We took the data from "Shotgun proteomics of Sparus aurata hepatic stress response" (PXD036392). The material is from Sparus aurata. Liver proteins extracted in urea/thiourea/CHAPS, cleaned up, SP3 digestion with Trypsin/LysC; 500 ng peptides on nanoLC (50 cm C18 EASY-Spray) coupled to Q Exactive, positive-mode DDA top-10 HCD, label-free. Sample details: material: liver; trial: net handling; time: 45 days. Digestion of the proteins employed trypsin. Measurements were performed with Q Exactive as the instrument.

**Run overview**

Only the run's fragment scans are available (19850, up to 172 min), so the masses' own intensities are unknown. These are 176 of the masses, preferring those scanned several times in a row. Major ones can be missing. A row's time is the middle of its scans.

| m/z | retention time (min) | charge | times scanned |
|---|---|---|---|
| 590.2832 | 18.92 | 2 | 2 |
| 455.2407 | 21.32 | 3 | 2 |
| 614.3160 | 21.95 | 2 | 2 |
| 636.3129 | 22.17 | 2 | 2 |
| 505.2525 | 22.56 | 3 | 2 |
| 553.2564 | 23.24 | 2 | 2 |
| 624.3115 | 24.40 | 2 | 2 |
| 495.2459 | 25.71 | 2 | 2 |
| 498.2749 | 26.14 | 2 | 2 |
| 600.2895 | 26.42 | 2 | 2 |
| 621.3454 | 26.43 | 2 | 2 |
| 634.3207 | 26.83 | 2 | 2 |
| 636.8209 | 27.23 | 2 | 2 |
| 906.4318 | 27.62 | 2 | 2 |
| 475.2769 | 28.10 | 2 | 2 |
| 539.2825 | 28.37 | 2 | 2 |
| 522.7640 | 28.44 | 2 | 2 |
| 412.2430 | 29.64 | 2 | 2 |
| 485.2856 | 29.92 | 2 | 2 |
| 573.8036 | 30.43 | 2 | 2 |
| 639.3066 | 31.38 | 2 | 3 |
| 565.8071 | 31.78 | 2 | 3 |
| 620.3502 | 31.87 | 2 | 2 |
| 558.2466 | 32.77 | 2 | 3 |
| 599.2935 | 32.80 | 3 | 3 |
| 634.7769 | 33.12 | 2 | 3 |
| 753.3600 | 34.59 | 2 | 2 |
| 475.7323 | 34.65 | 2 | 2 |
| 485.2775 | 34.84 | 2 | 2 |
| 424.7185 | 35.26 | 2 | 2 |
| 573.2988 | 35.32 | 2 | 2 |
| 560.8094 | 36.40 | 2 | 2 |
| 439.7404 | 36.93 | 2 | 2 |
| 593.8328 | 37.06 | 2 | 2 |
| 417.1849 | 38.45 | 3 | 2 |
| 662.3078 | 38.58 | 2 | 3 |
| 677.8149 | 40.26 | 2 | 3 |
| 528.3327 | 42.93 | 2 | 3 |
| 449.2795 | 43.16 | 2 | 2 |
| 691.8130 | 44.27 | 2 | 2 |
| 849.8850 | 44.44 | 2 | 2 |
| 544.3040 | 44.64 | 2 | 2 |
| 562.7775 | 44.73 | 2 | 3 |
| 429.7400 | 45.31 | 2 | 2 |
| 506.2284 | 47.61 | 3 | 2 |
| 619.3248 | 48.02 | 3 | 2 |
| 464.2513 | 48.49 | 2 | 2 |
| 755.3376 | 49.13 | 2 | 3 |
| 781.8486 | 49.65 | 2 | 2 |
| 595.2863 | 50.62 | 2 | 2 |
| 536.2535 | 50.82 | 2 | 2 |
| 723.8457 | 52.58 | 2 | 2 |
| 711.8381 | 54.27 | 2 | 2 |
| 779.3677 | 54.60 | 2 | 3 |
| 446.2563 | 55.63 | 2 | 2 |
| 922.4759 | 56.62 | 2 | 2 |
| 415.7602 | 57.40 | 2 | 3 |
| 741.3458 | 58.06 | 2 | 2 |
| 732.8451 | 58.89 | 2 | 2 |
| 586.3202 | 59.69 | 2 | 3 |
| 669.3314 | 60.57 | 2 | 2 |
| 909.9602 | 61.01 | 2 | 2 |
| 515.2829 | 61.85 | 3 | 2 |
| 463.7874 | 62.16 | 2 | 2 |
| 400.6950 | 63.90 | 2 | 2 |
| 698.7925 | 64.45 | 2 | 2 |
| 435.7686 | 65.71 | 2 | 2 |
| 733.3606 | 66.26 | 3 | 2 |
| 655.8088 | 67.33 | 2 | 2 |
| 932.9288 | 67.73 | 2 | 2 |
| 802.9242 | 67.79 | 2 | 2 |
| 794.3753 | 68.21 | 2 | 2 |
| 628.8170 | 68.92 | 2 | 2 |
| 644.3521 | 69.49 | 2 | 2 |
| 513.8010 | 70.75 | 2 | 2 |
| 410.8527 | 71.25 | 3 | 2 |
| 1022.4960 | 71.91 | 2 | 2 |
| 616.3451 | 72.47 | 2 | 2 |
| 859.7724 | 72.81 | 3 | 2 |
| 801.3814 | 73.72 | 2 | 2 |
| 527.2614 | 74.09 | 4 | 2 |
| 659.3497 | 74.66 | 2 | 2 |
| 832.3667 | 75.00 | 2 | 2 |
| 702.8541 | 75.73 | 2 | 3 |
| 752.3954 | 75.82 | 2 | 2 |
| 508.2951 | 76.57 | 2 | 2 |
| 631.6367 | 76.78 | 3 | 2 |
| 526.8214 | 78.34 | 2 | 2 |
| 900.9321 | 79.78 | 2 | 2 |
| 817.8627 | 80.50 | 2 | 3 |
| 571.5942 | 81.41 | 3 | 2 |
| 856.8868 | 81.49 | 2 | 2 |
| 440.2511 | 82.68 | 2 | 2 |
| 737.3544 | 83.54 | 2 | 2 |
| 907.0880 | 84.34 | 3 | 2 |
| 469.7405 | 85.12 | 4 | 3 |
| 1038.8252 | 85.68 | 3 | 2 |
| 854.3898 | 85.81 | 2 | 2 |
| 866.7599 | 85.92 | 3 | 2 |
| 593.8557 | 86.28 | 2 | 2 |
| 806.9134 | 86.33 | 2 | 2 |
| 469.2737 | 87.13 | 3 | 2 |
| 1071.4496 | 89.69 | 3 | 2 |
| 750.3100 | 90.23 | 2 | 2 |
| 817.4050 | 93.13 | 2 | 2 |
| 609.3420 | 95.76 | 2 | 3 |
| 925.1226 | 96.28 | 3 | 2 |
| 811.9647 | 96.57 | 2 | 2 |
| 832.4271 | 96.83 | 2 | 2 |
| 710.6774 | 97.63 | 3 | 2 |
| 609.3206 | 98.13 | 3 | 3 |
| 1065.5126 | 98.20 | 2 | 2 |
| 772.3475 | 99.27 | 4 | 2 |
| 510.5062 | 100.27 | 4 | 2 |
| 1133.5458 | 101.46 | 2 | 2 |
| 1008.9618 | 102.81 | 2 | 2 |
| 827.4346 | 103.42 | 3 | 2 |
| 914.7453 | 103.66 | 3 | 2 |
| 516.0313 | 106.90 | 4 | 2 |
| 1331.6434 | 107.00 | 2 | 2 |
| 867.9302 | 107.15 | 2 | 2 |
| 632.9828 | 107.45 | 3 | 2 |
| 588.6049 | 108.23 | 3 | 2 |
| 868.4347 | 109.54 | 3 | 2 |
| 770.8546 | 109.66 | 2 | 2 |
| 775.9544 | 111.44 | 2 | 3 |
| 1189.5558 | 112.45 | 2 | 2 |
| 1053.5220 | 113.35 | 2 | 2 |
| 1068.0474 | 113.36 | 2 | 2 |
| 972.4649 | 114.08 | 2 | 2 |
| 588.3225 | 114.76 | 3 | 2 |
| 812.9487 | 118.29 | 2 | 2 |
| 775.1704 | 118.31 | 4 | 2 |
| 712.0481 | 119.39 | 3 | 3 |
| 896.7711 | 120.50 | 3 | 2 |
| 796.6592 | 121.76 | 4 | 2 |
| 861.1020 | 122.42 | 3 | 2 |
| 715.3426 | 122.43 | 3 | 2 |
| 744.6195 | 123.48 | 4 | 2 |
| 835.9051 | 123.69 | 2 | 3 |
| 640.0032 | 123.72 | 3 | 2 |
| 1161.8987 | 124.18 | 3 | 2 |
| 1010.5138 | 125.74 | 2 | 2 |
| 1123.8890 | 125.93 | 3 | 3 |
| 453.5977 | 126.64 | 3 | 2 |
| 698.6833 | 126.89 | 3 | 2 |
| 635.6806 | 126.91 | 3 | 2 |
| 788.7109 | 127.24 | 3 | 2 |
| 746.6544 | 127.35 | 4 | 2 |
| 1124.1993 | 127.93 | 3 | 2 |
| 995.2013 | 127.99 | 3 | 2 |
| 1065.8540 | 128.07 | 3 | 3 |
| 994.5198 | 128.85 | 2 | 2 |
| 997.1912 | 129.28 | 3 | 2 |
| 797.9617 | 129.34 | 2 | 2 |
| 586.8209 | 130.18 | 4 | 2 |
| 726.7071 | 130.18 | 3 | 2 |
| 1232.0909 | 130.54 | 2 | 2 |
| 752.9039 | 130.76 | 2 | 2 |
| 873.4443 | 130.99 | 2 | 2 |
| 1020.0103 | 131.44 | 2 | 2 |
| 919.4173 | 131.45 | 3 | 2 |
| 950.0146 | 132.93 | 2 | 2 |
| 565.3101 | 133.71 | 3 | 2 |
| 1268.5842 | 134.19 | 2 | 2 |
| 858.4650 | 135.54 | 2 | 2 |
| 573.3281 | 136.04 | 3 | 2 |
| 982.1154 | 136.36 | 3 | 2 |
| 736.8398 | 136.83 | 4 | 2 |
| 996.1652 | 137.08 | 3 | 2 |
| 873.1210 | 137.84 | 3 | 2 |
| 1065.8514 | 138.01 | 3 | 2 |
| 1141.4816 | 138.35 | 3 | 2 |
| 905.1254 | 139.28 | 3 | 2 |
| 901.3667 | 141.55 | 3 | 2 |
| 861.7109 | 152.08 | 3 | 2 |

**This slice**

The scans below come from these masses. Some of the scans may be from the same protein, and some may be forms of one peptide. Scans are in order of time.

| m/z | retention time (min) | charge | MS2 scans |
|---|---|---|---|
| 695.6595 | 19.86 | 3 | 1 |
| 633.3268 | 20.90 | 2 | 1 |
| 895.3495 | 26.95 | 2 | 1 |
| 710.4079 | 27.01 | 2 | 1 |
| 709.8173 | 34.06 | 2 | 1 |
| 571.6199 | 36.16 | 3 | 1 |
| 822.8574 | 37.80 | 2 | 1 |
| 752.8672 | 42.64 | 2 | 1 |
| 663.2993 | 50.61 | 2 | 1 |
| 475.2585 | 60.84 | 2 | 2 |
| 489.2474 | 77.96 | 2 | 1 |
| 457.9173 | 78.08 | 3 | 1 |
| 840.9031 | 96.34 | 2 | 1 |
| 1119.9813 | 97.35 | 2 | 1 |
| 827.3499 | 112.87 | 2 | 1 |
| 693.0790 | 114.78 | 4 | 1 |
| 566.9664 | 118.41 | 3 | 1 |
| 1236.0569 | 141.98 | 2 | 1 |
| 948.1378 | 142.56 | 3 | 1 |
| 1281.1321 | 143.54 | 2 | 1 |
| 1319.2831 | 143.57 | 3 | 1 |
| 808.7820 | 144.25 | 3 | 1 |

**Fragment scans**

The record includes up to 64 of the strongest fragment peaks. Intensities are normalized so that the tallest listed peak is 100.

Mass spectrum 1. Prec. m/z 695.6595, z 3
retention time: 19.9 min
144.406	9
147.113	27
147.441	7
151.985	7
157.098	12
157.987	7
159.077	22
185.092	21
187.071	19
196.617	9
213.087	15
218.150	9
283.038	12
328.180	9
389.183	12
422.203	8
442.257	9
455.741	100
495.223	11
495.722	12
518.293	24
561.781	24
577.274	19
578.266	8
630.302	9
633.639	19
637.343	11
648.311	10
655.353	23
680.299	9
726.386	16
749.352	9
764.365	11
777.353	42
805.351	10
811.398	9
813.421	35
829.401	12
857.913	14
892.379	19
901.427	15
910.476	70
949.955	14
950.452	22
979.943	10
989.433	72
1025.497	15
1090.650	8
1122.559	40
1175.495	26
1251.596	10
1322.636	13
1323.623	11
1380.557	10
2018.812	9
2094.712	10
Fragment ions:
147.113,y1
218.150,y2
518.293,y5
655.353,y6
328.180,y6^2
726.386,y7
813.421,y8
910.476,y9
455.741,y9^2
1025.497,y10
1122.559,y11
561.781,y11^2
1251.596,y12
1322.636,y13
829.401,y16^2
857.913,y17^2
901.427,y18^2
949.955,y19^2
633.639,y19^3
187.071,b2
1175.495,b12
680.299,b14^2
637.343,y6-H2O
159.077,a2
157.098,internal-PS-CO
185.092,internal-PS
213.087,internal-DP
577.274,internal-PSGPTH
950.452,y19^2 13C
Candidate peptides:
- ADPSGPTHAEPDPSAHTQAAK [99%]

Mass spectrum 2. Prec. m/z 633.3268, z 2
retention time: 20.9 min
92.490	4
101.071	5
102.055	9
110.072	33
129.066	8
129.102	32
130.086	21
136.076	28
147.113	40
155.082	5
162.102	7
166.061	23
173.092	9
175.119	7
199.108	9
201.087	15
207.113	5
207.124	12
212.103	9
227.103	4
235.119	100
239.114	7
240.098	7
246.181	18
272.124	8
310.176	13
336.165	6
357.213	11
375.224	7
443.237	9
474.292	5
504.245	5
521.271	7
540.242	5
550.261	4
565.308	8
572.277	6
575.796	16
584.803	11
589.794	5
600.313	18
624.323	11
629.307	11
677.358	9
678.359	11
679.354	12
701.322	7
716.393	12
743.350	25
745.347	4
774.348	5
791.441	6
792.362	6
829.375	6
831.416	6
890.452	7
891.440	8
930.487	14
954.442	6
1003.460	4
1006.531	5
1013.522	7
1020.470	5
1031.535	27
Fragment ions:
147.113,y1
246.181,y2
375.224,y3
474.292,y4
716.393,y7
831.416,y8
930.487,y9
1031.535,y10
584.803,y11^2
235.119,b2
336.165,b3
550.261,b5
792.362,b8
891.440,b9
1020.470,b10
129.102,y1-H2O
130.086,y1-NH3
357.213,y3-H2O
1013.522,y10-H2O
575.796,y11-H2O^2
774.348,b8-H2O
207.124,a2
624.323,parent-H2O^2
239.114,internal-HT
272.124,internal-VDG
102.055,imm(E)
110.072,imm(H)
Candidate peptides:
- PHTVDGNAVEVK [99%]

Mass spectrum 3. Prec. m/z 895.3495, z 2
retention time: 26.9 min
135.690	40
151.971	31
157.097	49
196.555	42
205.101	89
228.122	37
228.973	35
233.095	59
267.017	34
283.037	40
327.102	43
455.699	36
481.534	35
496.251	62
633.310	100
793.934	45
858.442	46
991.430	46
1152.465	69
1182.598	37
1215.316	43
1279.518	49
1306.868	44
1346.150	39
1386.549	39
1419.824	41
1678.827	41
Fragment ions:
496.251,y4
633.310,y5
991.430,y8
1279.518,y10
233.095,b2
205.101,a2
Candidate peptides:
- TMYDQC[+57.0215]NEDHYASR [90%]

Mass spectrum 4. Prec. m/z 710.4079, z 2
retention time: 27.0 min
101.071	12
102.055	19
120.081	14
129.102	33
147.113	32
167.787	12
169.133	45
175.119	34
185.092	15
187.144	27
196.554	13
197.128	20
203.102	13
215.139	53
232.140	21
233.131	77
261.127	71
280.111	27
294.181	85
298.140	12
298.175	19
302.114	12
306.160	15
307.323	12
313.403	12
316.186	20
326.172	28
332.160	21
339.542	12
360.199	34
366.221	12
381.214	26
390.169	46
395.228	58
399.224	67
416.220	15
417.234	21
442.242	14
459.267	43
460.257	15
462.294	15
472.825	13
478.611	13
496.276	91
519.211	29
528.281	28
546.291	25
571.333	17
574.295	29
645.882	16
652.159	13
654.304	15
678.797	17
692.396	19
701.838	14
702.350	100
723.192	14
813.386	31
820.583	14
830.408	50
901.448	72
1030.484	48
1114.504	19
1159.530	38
Fragment ions: none
Candidate peptides: unknown

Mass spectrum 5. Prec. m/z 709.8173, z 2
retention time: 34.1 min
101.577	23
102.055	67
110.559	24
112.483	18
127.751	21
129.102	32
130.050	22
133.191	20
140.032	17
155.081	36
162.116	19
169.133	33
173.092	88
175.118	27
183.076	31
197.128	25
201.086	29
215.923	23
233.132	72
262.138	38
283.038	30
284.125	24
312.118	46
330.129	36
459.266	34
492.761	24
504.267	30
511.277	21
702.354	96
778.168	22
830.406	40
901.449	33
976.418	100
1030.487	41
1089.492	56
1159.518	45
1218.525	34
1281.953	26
Fragment ions:
262.138,y2
504.267,y4
976.418,y8
1089.492,y9
201.086,b2
330.129,b3
129.102,y1-H2O
183.076,b2-H2O
312.118,b3-H2O
102.055,a1
173.092,a2
Candidate peptides:
- EAELDNNEELDK [90%]

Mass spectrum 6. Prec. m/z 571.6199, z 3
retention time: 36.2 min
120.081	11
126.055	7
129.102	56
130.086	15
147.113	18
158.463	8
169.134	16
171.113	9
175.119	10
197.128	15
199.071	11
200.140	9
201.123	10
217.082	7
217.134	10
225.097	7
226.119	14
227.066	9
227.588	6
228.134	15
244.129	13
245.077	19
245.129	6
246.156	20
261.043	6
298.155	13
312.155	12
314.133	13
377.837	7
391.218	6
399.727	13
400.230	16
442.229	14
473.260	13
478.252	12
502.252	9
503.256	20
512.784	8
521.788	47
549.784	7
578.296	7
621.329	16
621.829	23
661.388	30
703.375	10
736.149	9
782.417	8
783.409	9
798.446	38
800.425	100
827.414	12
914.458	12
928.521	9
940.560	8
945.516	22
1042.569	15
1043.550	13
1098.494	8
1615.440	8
Fragment ions:
175.119,y1
246.156,y2
503.256,y4
703.375,y6
800.425,y7
928.521,y8
1043.550,y9
621.329,y11^2
245.077,b2
782.417,y7-H2O
227.066,b2-H2O
217.082,a2
314.133,internal-PTD
442.229,internal-PTDK
621.829,y11^2 13C
Candidate peptides:
- EDINPTDKPSIQEAR [99%]

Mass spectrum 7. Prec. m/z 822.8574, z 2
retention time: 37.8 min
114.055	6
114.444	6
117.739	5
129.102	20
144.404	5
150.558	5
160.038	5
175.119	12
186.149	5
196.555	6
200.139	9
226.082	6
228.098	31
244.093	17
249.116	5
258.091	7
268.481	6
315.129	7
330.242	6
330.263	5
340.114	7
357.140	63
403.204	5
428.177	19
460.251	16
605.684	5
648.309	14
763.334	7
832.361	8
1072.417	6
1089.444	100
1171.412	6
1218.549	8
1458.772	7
Fragment ions:
175.119,y1
460.251,y4
832.361,y7
1089.444,y9
114.055,b1
228.098,b2
357.140,b3
428.177,b4
1072.417,y9-NH3
340.114,b3-NH3
200.139,internal-AK
226.082,internal-NE-H2O
244.093,internal-NE
258.091,internal-PC[+57.0215]
315.129,internal-NEA
Candidate peptides:
- [+42.0106]-ANEAKPC[+57.0215]PC[+57.0215]DIGDR [99%]

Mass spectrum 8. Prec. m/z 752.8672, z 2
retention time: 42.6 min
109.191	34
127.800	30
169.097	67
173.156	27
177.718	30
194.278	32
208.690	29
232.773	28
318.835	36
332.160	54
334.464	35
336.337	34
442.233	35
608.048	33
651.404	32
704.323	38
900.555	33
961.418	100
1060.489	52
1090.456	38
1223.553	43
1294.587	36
Fragment ions:
704.323,y6
961.418,y9
1060.489,y10
1223.553,y11
1294.587,y12
332.160,internal-PAY
Candidate peptides:
- IPAYVGEANQDAEK [90%]

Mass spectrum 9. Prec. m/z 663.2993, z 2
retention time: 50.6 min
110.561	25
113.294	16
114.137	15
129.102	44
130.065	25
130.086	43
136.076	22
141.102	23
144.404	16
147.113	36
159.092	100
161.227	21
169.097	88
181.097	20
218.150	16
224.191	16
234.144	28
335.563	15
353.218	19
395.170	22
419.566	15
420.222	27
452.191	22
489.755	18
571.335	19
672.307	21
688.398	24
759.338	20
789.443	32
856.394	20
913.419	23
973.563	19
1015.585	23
Fragment ions:
147.113,y1
234.144,y2
420.222,y3
672.307,y5
759.338,y6
856.394,y7
913.419,y8
129.102,y1-H2O
130.086,y1-NH3
395.170,b3-H2O
452.191,b4-H2O
159.092,imm(W)
Candidate peptides:
- EPWGPSHDWSK [99%]

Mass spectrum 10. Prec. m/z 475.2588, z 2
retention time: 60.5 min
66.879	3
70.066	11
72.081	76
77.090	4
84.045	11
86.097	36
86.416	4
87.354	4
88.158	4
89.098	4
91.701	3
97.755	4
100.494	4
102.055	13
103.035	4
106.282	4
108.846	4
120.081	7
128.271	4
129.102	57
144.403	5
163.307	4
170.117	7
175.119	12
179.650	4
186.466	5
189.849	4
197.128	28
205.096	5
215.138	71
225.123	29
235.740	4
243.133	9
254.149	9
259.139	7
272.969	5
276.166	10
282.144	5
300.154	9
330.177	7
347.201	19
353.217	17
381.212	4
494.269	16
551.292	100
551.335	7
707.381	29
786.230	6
Fragment ions:
175.119,y1
276.166,y2
347.201,y3
494.269,y4
551.292,y5
707.381,y7
243.133,b2
300.154,b3
259.139,y2-NH3
330.177,y3-NH3
225.123,b2-H2O
282.144,b3-H2O
381.212,b4-H2O
102.055,a1
215.138,a2
205.096,internal-GF
72.081,imm(V)
84.045,imm(E-H2O)
86.097,imm(L/I)
120.081,imm(F)
Candidate peptides:
- ELGVGFATR [99%]

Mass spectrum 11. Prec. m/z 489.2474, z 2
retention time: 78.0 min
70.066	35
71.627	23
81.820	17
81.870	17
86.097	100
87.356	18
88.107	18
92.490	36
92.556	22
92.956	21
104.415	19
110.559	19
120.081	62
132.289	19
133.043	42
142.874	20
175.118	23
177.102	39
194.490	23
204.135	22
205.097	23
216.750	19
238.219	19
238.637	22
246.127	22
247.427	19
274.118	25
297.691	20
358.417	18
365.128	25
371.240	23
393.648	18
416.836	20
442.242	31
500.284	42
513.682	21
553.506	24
Fragment ions:
175.118,y1
371.240,y3
500.284,y4
205.097,b2
365.128,b3
177.102,a2
70.066,imm(P)
86.097,imm(L/I)
120.081,imm(F)
133.043,imm(C(cam))
Candidate peptides:
- GFC[+57.0215]IEVPR [98%]

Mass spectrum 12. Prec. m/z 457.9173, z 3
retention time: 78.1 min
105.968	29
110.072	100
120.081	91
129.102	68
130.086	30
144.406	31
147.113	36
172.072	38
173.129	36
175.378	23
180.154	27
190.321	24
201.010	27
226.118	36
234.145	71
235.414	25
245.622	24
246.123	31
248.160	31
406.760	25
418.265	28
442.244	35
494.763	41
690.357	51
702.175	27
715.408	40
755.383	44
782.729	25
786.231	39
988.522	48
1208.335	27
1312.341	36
Fragment ions:
147.113,y1
234.145,y2
715.408,y6
988.522,y8
494.763,y8^2
172.072,b2
129.102,y1-H2O
130.086,y1-NH3
442.244,y7-H2O^2
Candidate peptides:
- NGVISWLRPDSK [90%]

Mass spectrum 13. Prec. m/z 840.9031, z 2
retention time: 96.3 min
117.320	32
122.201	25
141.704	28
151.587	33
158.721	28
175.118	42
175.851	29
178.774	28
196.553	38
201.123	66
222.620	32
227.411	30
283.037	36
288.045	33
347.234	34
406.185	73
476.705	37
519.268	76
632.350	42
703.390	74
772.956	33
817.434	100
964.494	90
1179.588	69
Fragment ions:
175.118,y1
406.185,y3
519.268,y4
632.350,y5
703.390,y6
817.434,y7
964.494,y8
1179.588,y10
Candidate peptides:
- VGTDESQFNAILC[+57.0215]AR [99%]

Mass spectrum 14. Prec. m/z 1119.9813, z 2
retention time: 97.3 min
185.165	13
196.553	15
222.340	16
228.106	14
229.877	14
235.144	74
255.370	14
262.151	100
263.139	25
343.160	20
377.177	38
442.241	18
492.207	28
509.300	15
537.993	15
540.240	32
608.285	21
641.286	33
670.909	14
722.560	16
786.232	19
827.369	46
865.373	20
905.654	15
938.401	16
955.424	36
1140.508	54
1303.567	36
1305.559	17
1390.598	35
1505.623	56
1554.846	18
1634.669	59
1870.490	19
Fragment ions:
262.151,y2
540.240,y4
641.286,y5
827.369,y6
955.424,y7
1140.508,y9
1303.567,y10
1390.598,y11
1505.623,y12
1634.669,y13
263.139,b2
377.177,b3
492.207,b4
938.401,y7-NH3
865.373,y14-H2O^2
235.144,a2
343.160,internal-NDL
Candidate peptides:
- YVNDLEDSYGQQWTYDSR [99%]

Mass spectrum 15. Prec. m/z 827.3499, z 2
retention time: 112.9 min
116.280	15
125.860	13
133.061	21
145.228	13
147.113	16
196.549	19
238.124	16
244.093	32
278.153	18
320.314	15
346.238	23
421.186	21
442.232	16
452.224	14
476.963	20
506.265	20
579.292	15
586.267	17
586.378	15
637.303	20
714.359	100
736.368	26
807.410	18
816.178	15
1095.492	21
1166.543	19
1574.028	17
Fragment ions:
147.113,y1
278.153,y2
506.265,y4
637.303,y5
736.368,y6
807.410,y7
1095.492,y9
1166.543,y10
244.093,b2
Candidate peptides:
- DQDEAC[+57.0215]QAVMDIMK [99%]

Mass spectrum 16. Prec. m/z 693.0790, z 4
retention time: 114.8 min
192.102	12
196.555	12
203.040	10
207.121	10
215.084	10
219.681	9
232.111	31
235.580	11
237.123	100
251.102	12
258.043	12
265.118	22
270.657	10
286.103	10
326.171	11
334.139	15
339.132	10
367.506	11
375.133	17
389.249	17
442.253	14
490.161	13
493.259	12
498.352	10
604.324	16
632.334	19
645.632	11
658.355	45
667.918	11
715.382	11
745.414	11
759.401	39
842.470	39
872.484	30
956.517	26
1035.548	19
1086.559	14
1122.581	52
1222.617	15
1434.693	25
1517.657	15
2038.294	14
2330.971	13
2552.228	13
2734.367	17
Fragment ions:
389.249,y3
632.334,y5
745.414,y6
842.470,y7
956.517,y8
1222.617,y10
1434.693,y12
Candidate peptides:
- TDC[+57.0215]VDIFYLHAPDHENPIQDTLR [90%]

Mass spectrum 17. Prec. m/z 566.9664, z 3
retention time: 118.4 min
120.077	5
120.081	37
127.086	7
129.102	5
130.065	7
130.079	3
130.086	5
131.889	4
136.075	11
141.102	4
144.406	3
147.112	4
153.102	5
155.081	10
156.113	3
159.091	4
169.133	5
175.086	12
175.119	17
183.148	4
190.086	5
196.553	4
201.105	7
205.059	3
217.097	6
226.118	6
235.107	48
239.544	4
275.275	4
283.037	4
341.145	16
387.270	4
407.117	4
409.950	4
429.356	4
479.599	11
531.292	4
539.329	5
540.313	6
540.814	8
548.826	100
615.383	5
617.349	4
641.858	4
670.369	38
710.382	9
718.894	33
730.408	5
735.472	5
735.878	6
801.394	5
Fragment ions:
175.119,y1
387.270,y3
615.383,y5
730.408,y6
548.826,y9^2
641.858,y11^2
670.369,y12^2
718.894,y13^2
479.599,y13^3
540.313,y9-NH3^2
710.382,y13-NH3^2
235.107,a2
127.086,internal-PG-CO
155.081,internal-PG
226.118,internal-PGA
341.145,internal-PGAD
120.081,imm(F)
Candidate peptides:
- DFPGADPLRDVEVLR [99%]

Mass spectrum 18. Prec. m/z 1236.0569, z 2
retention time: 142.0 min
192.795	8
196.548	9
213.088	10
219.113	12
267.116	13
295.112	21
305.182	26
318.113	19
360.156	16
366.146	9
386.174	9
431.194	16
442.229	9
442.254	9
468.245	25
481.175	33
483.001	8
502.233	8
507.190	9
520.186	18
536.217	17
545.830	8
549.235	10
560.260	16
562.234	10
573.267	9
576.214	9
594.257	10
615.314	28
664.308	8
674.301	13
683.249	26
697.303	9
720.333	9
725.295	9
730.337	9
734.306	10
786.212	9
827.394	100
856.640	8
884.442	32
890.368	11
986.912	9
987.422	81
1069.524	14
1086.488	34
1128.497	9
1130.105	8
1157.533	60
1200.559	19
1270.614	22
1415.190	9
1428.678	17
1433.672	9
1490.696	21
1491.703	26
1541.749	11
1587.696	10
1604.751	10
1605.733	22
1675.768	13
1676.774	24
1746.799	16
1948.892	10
Fragment ions:
305.182,y3
468.245,y4
615.314,y5
730.337,y6
827.394,y7
987.422,y8
1086.488,y9
1157.533,y10
1270.614,y11
1433.672,y12
1490.696,y13
1604.751,y14
1675.768,y15
1746.799,y16
295.112,b2
366.146,b3
481.175,b4
725.295,b6
1587.696,y14-NH3
267.116,a2
697.303,a6
213.088,internal-PD
318.113,internal-MAD
360.156,internal-DML
431.194,internal-ADML
520.186,internal-C[+57.0215]PDF
1491.703,y13 13C
1676.774,y15 13C
Candidate peptides:
- YMADMLAANGYIAVC[+57.0215]PDFYTGK [98%]

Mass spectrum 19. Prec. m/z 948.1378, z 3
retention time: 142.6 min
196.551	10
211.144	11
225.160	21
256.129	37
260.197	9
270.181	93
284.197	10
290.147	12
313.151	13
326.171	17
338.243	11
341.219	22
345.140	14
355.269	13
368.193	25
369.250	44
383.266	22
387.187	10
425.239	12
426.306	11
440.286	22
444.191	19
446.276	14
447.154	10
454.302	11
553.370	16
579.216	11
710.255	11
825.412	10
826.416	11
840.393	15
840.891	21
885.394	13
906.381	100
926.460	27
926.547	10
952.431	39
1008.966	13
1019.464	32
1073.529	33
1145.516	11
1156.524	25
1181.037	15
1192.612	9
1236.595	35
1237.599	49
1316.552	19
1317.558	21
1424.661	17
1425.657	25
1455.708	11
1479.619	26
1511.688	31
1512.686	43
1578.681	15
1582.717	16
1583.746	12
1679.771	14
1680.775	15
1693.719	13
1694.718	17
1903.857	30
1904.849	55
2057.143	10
Fragment ions:
290.147,y2
579.216,y4
710.255,y5
906.381,y7
1019.464,y8
1156.524,y9
1316.552,y10
1479.619,y11
1578.681,y12
1693.719,y13
1903.857,y15
952.431,y15^2
1008.966,y16^2
1145.516,y19^2
1181.037,y20^2
270.181,b3
369.250,b4
553.370,b6
211.144,internal-LP
284.197,internal-VLA
326.171,internal-PID
341.219,internal-VLAG
345.140,internal-AGDT
383.266,internal-VVLA
387.187,internal-GDTL
425.239,internal-PIDV
1317.558,y10 13C
1694.718,y13 13C
1904.849,y15 13C
Candidate peptides:
- GIVVLAGDTLPIDVYC[+57.0215]HLPVMC[+57.0215]EDR [99%]
Probably mixed in: DVPASGMYFTSYEWLK (2+, m/z 947.44): y2 260.197, y3 446.276, y6 825.412, y7 926.460, y8 1073.529, y9 1236.595, y11 1424.661, y12 1511.688, y13 1582.717, y14 1679.771

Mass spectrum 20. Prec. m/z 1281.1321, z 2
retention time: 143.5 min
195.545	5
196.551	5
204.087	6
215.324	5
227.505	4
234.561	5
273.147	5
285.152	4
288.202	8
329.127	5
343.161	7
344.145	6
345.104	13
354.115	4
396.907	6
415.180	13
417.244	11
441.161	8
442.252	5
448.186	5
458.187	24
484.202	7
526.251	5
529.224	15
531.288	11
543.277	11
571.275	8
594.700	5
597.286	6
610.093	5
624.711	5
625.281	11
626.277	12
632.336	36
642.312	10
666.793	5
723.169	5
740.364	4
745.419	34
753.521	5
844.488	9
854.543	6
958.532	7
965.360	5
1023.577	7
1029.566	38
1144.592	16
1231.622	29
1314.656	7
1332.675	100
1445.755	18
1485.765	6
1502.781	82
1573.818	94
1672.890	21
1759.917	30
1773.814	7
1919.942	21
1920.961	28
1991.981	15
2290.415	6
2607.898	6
Fragment ions:
288.202,y2
417.244,y3
531.288,y4
632.336,y5
745.419,y6
844.488,y7
958.532,y8
1029.566,y9
1144.592,y10
1231.622,y11
1332.675,y12
1445.755,y13
1502.781,y14
1573.818,y15
1672.890,y16
1759.917,y17
1919.942,y18
343.161,b3
458.187,b4
571.275,b5
642.312,b6
1314.656,y12-H2O
1485.765,y14-NH3
441.161,b4-NH3
625.281,b6-NH3
543.277,a5
344.145,internal-DDL
345.104,internal-NDD
415.180,internal-DDLA
1920.961,y18 13C
Candidate peptides:
- LNDDLAC[+57.0215]SVAGITSDANVLTNELR [99%]

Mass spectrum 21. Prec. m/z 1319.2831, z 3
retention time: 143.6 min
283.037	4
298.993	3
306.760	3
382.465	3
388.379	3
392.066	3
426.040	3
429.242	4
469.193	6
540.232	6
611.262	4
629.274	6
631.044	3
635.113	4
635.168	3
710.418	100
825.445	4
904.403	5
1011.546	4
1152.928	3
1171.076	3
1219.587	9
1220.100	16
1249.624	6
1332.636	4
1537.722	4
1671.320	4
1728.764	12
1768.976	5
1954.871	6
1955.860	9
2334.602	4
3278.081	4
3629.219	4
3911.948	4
Fragment ions:
710.418,y6
825.445,y7
1249.624,y10
1171.076,y19^2
1219.587,y20^2
1332.636,y22^2
629.274,b6
904.403,b8
1954.871,b18
469.193,b4-H2O
540.232,b5-H2O
611.262,b6-H2O
1955.860,b18 13C
Candidate peptides:
- EIEDAAQFATTDPEPPLEDLC[+57.0215]NHIFYNDPPLEVR [90%]

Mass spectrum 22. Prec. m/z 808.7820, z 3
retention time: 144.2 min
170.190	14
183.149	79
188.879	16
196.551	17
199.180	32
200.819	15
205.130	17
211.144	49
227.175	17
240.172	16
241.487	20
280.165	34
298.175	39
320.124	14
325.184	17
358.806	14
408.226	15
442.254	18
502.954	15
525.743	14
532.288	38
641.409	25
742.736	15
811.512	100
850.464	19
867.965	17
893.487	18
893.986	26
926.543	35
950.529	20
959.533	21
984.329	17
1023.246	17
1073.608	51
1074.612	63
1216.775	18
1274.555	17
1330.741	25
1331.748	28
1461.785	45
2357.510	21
Fragment ions:
641.409,y5
811.512,y7
926.543,y8
1073.608,y9
1330.741,y12
1461.785,y13
893.487,y17^2
211.144,b2
298.175,b3
850.464,b9
280.165,b3-H2O
183.149,a2
320.124,internal-FDG
325.184,internal-LGPG
893.986,y17^2 13C
1074.612,y9 13C
1331.748,y12 13C
Candidate peptides:
- PLSVELGPGIMGSIFDGIQRPLK [90%]

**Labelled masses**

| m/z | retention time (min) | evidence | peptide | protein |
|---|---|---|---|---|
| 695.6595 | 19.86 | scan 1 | ADPSGPTHAEPDPSAHTQAAK | aspscr1 |
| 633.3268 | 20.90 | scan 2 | PHTVDGNAVEVK | HNRNPA0 |
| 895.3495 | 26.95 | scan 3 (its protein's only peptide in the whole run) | TMYDQC[+57.0215]NEDHYASR | tmem176 (rests on one peptide) |
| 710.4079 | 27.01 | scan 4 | unlabelled | - |
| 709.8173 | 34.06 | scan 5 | EAELDNNEELDK | pafah1b1 |
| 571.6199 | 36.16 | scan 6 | EDINPTDKPSIQEAR | CMBL |
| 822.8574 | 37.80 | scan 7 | [+42.0106]-ANEAKPC[+57.0215]PC[+57.0215]DIGDR | CMBL |
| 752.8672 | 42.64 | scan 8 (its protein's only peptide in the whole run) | IPAYVGEANQDAEK | DNAJC22 (rests on one peptide) |
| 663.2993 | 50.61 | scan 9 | EPWGPSHDWSK | CMBL |
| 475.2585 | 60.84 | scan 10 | ELGVGFATR | H-FABP |
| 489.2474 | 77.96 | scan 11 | GFC[+57.0215]IEVPR | long-chain-fatty-acid--CoA ligase (A0A671XXF9) |
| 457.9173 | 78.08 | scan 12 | NGVISWLRPDSK | MAT1A |
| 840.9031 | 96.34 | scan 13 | VGTDESQFNAILC[+57.0215]AR | Annexin (A0A671XDR7) |
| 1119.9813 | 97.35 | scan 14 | YVNDLEDSYGQQWTYDSR | ATP1A1 |
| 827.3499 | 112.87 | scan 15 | DQDEAC[+57.0215]QAVMDIMK | GART |
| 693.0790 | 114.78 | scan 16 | TDC[+57.0215]VDIFYLHAPDHENPIQDTLR | AKR7L |
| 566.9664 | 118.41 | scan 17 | DFPGADPLRDVEVLR | Annexin (A0A671XDR7) |
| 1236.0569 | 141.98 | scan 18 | YMADMLAANGYIAVC[+57.0215]PDFYTGK | CMBL |
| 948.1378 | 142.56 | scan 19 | GIVVLAGDTLPIDVYC[+57.0215]HLPVMC[+57.0215]EDR | NHP2 |
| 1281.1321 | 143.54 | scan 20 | LNDDLAC[+57.0215]SVAGITSDANVLTNELR | a variant or close relative of PSMA4 |
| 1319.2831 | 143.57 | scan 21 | EIEDAAQFATTDPEPPLEDLC[+57.0215]NHIFYNDPPLEVR | pdha1a |
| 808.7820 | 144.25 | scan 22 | PLSVELGPGIMGSIFDGIQRPLK | ATP6V1A |

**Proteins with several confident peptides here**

- Scans 6, 7, 9 and 18: 4 peptides of Carboxymethylenebutenolidase homolog (CMBL, A0A671XEN8). These scans cover residues 2-15, 61-93 and 220-234 of its 245 residues.
- Scans 13 and 17: 2 peptides of Annexin (LOC115571266, A0A671XDR7). These scans cover residues 206-220 and 382-396 of its 515 residues.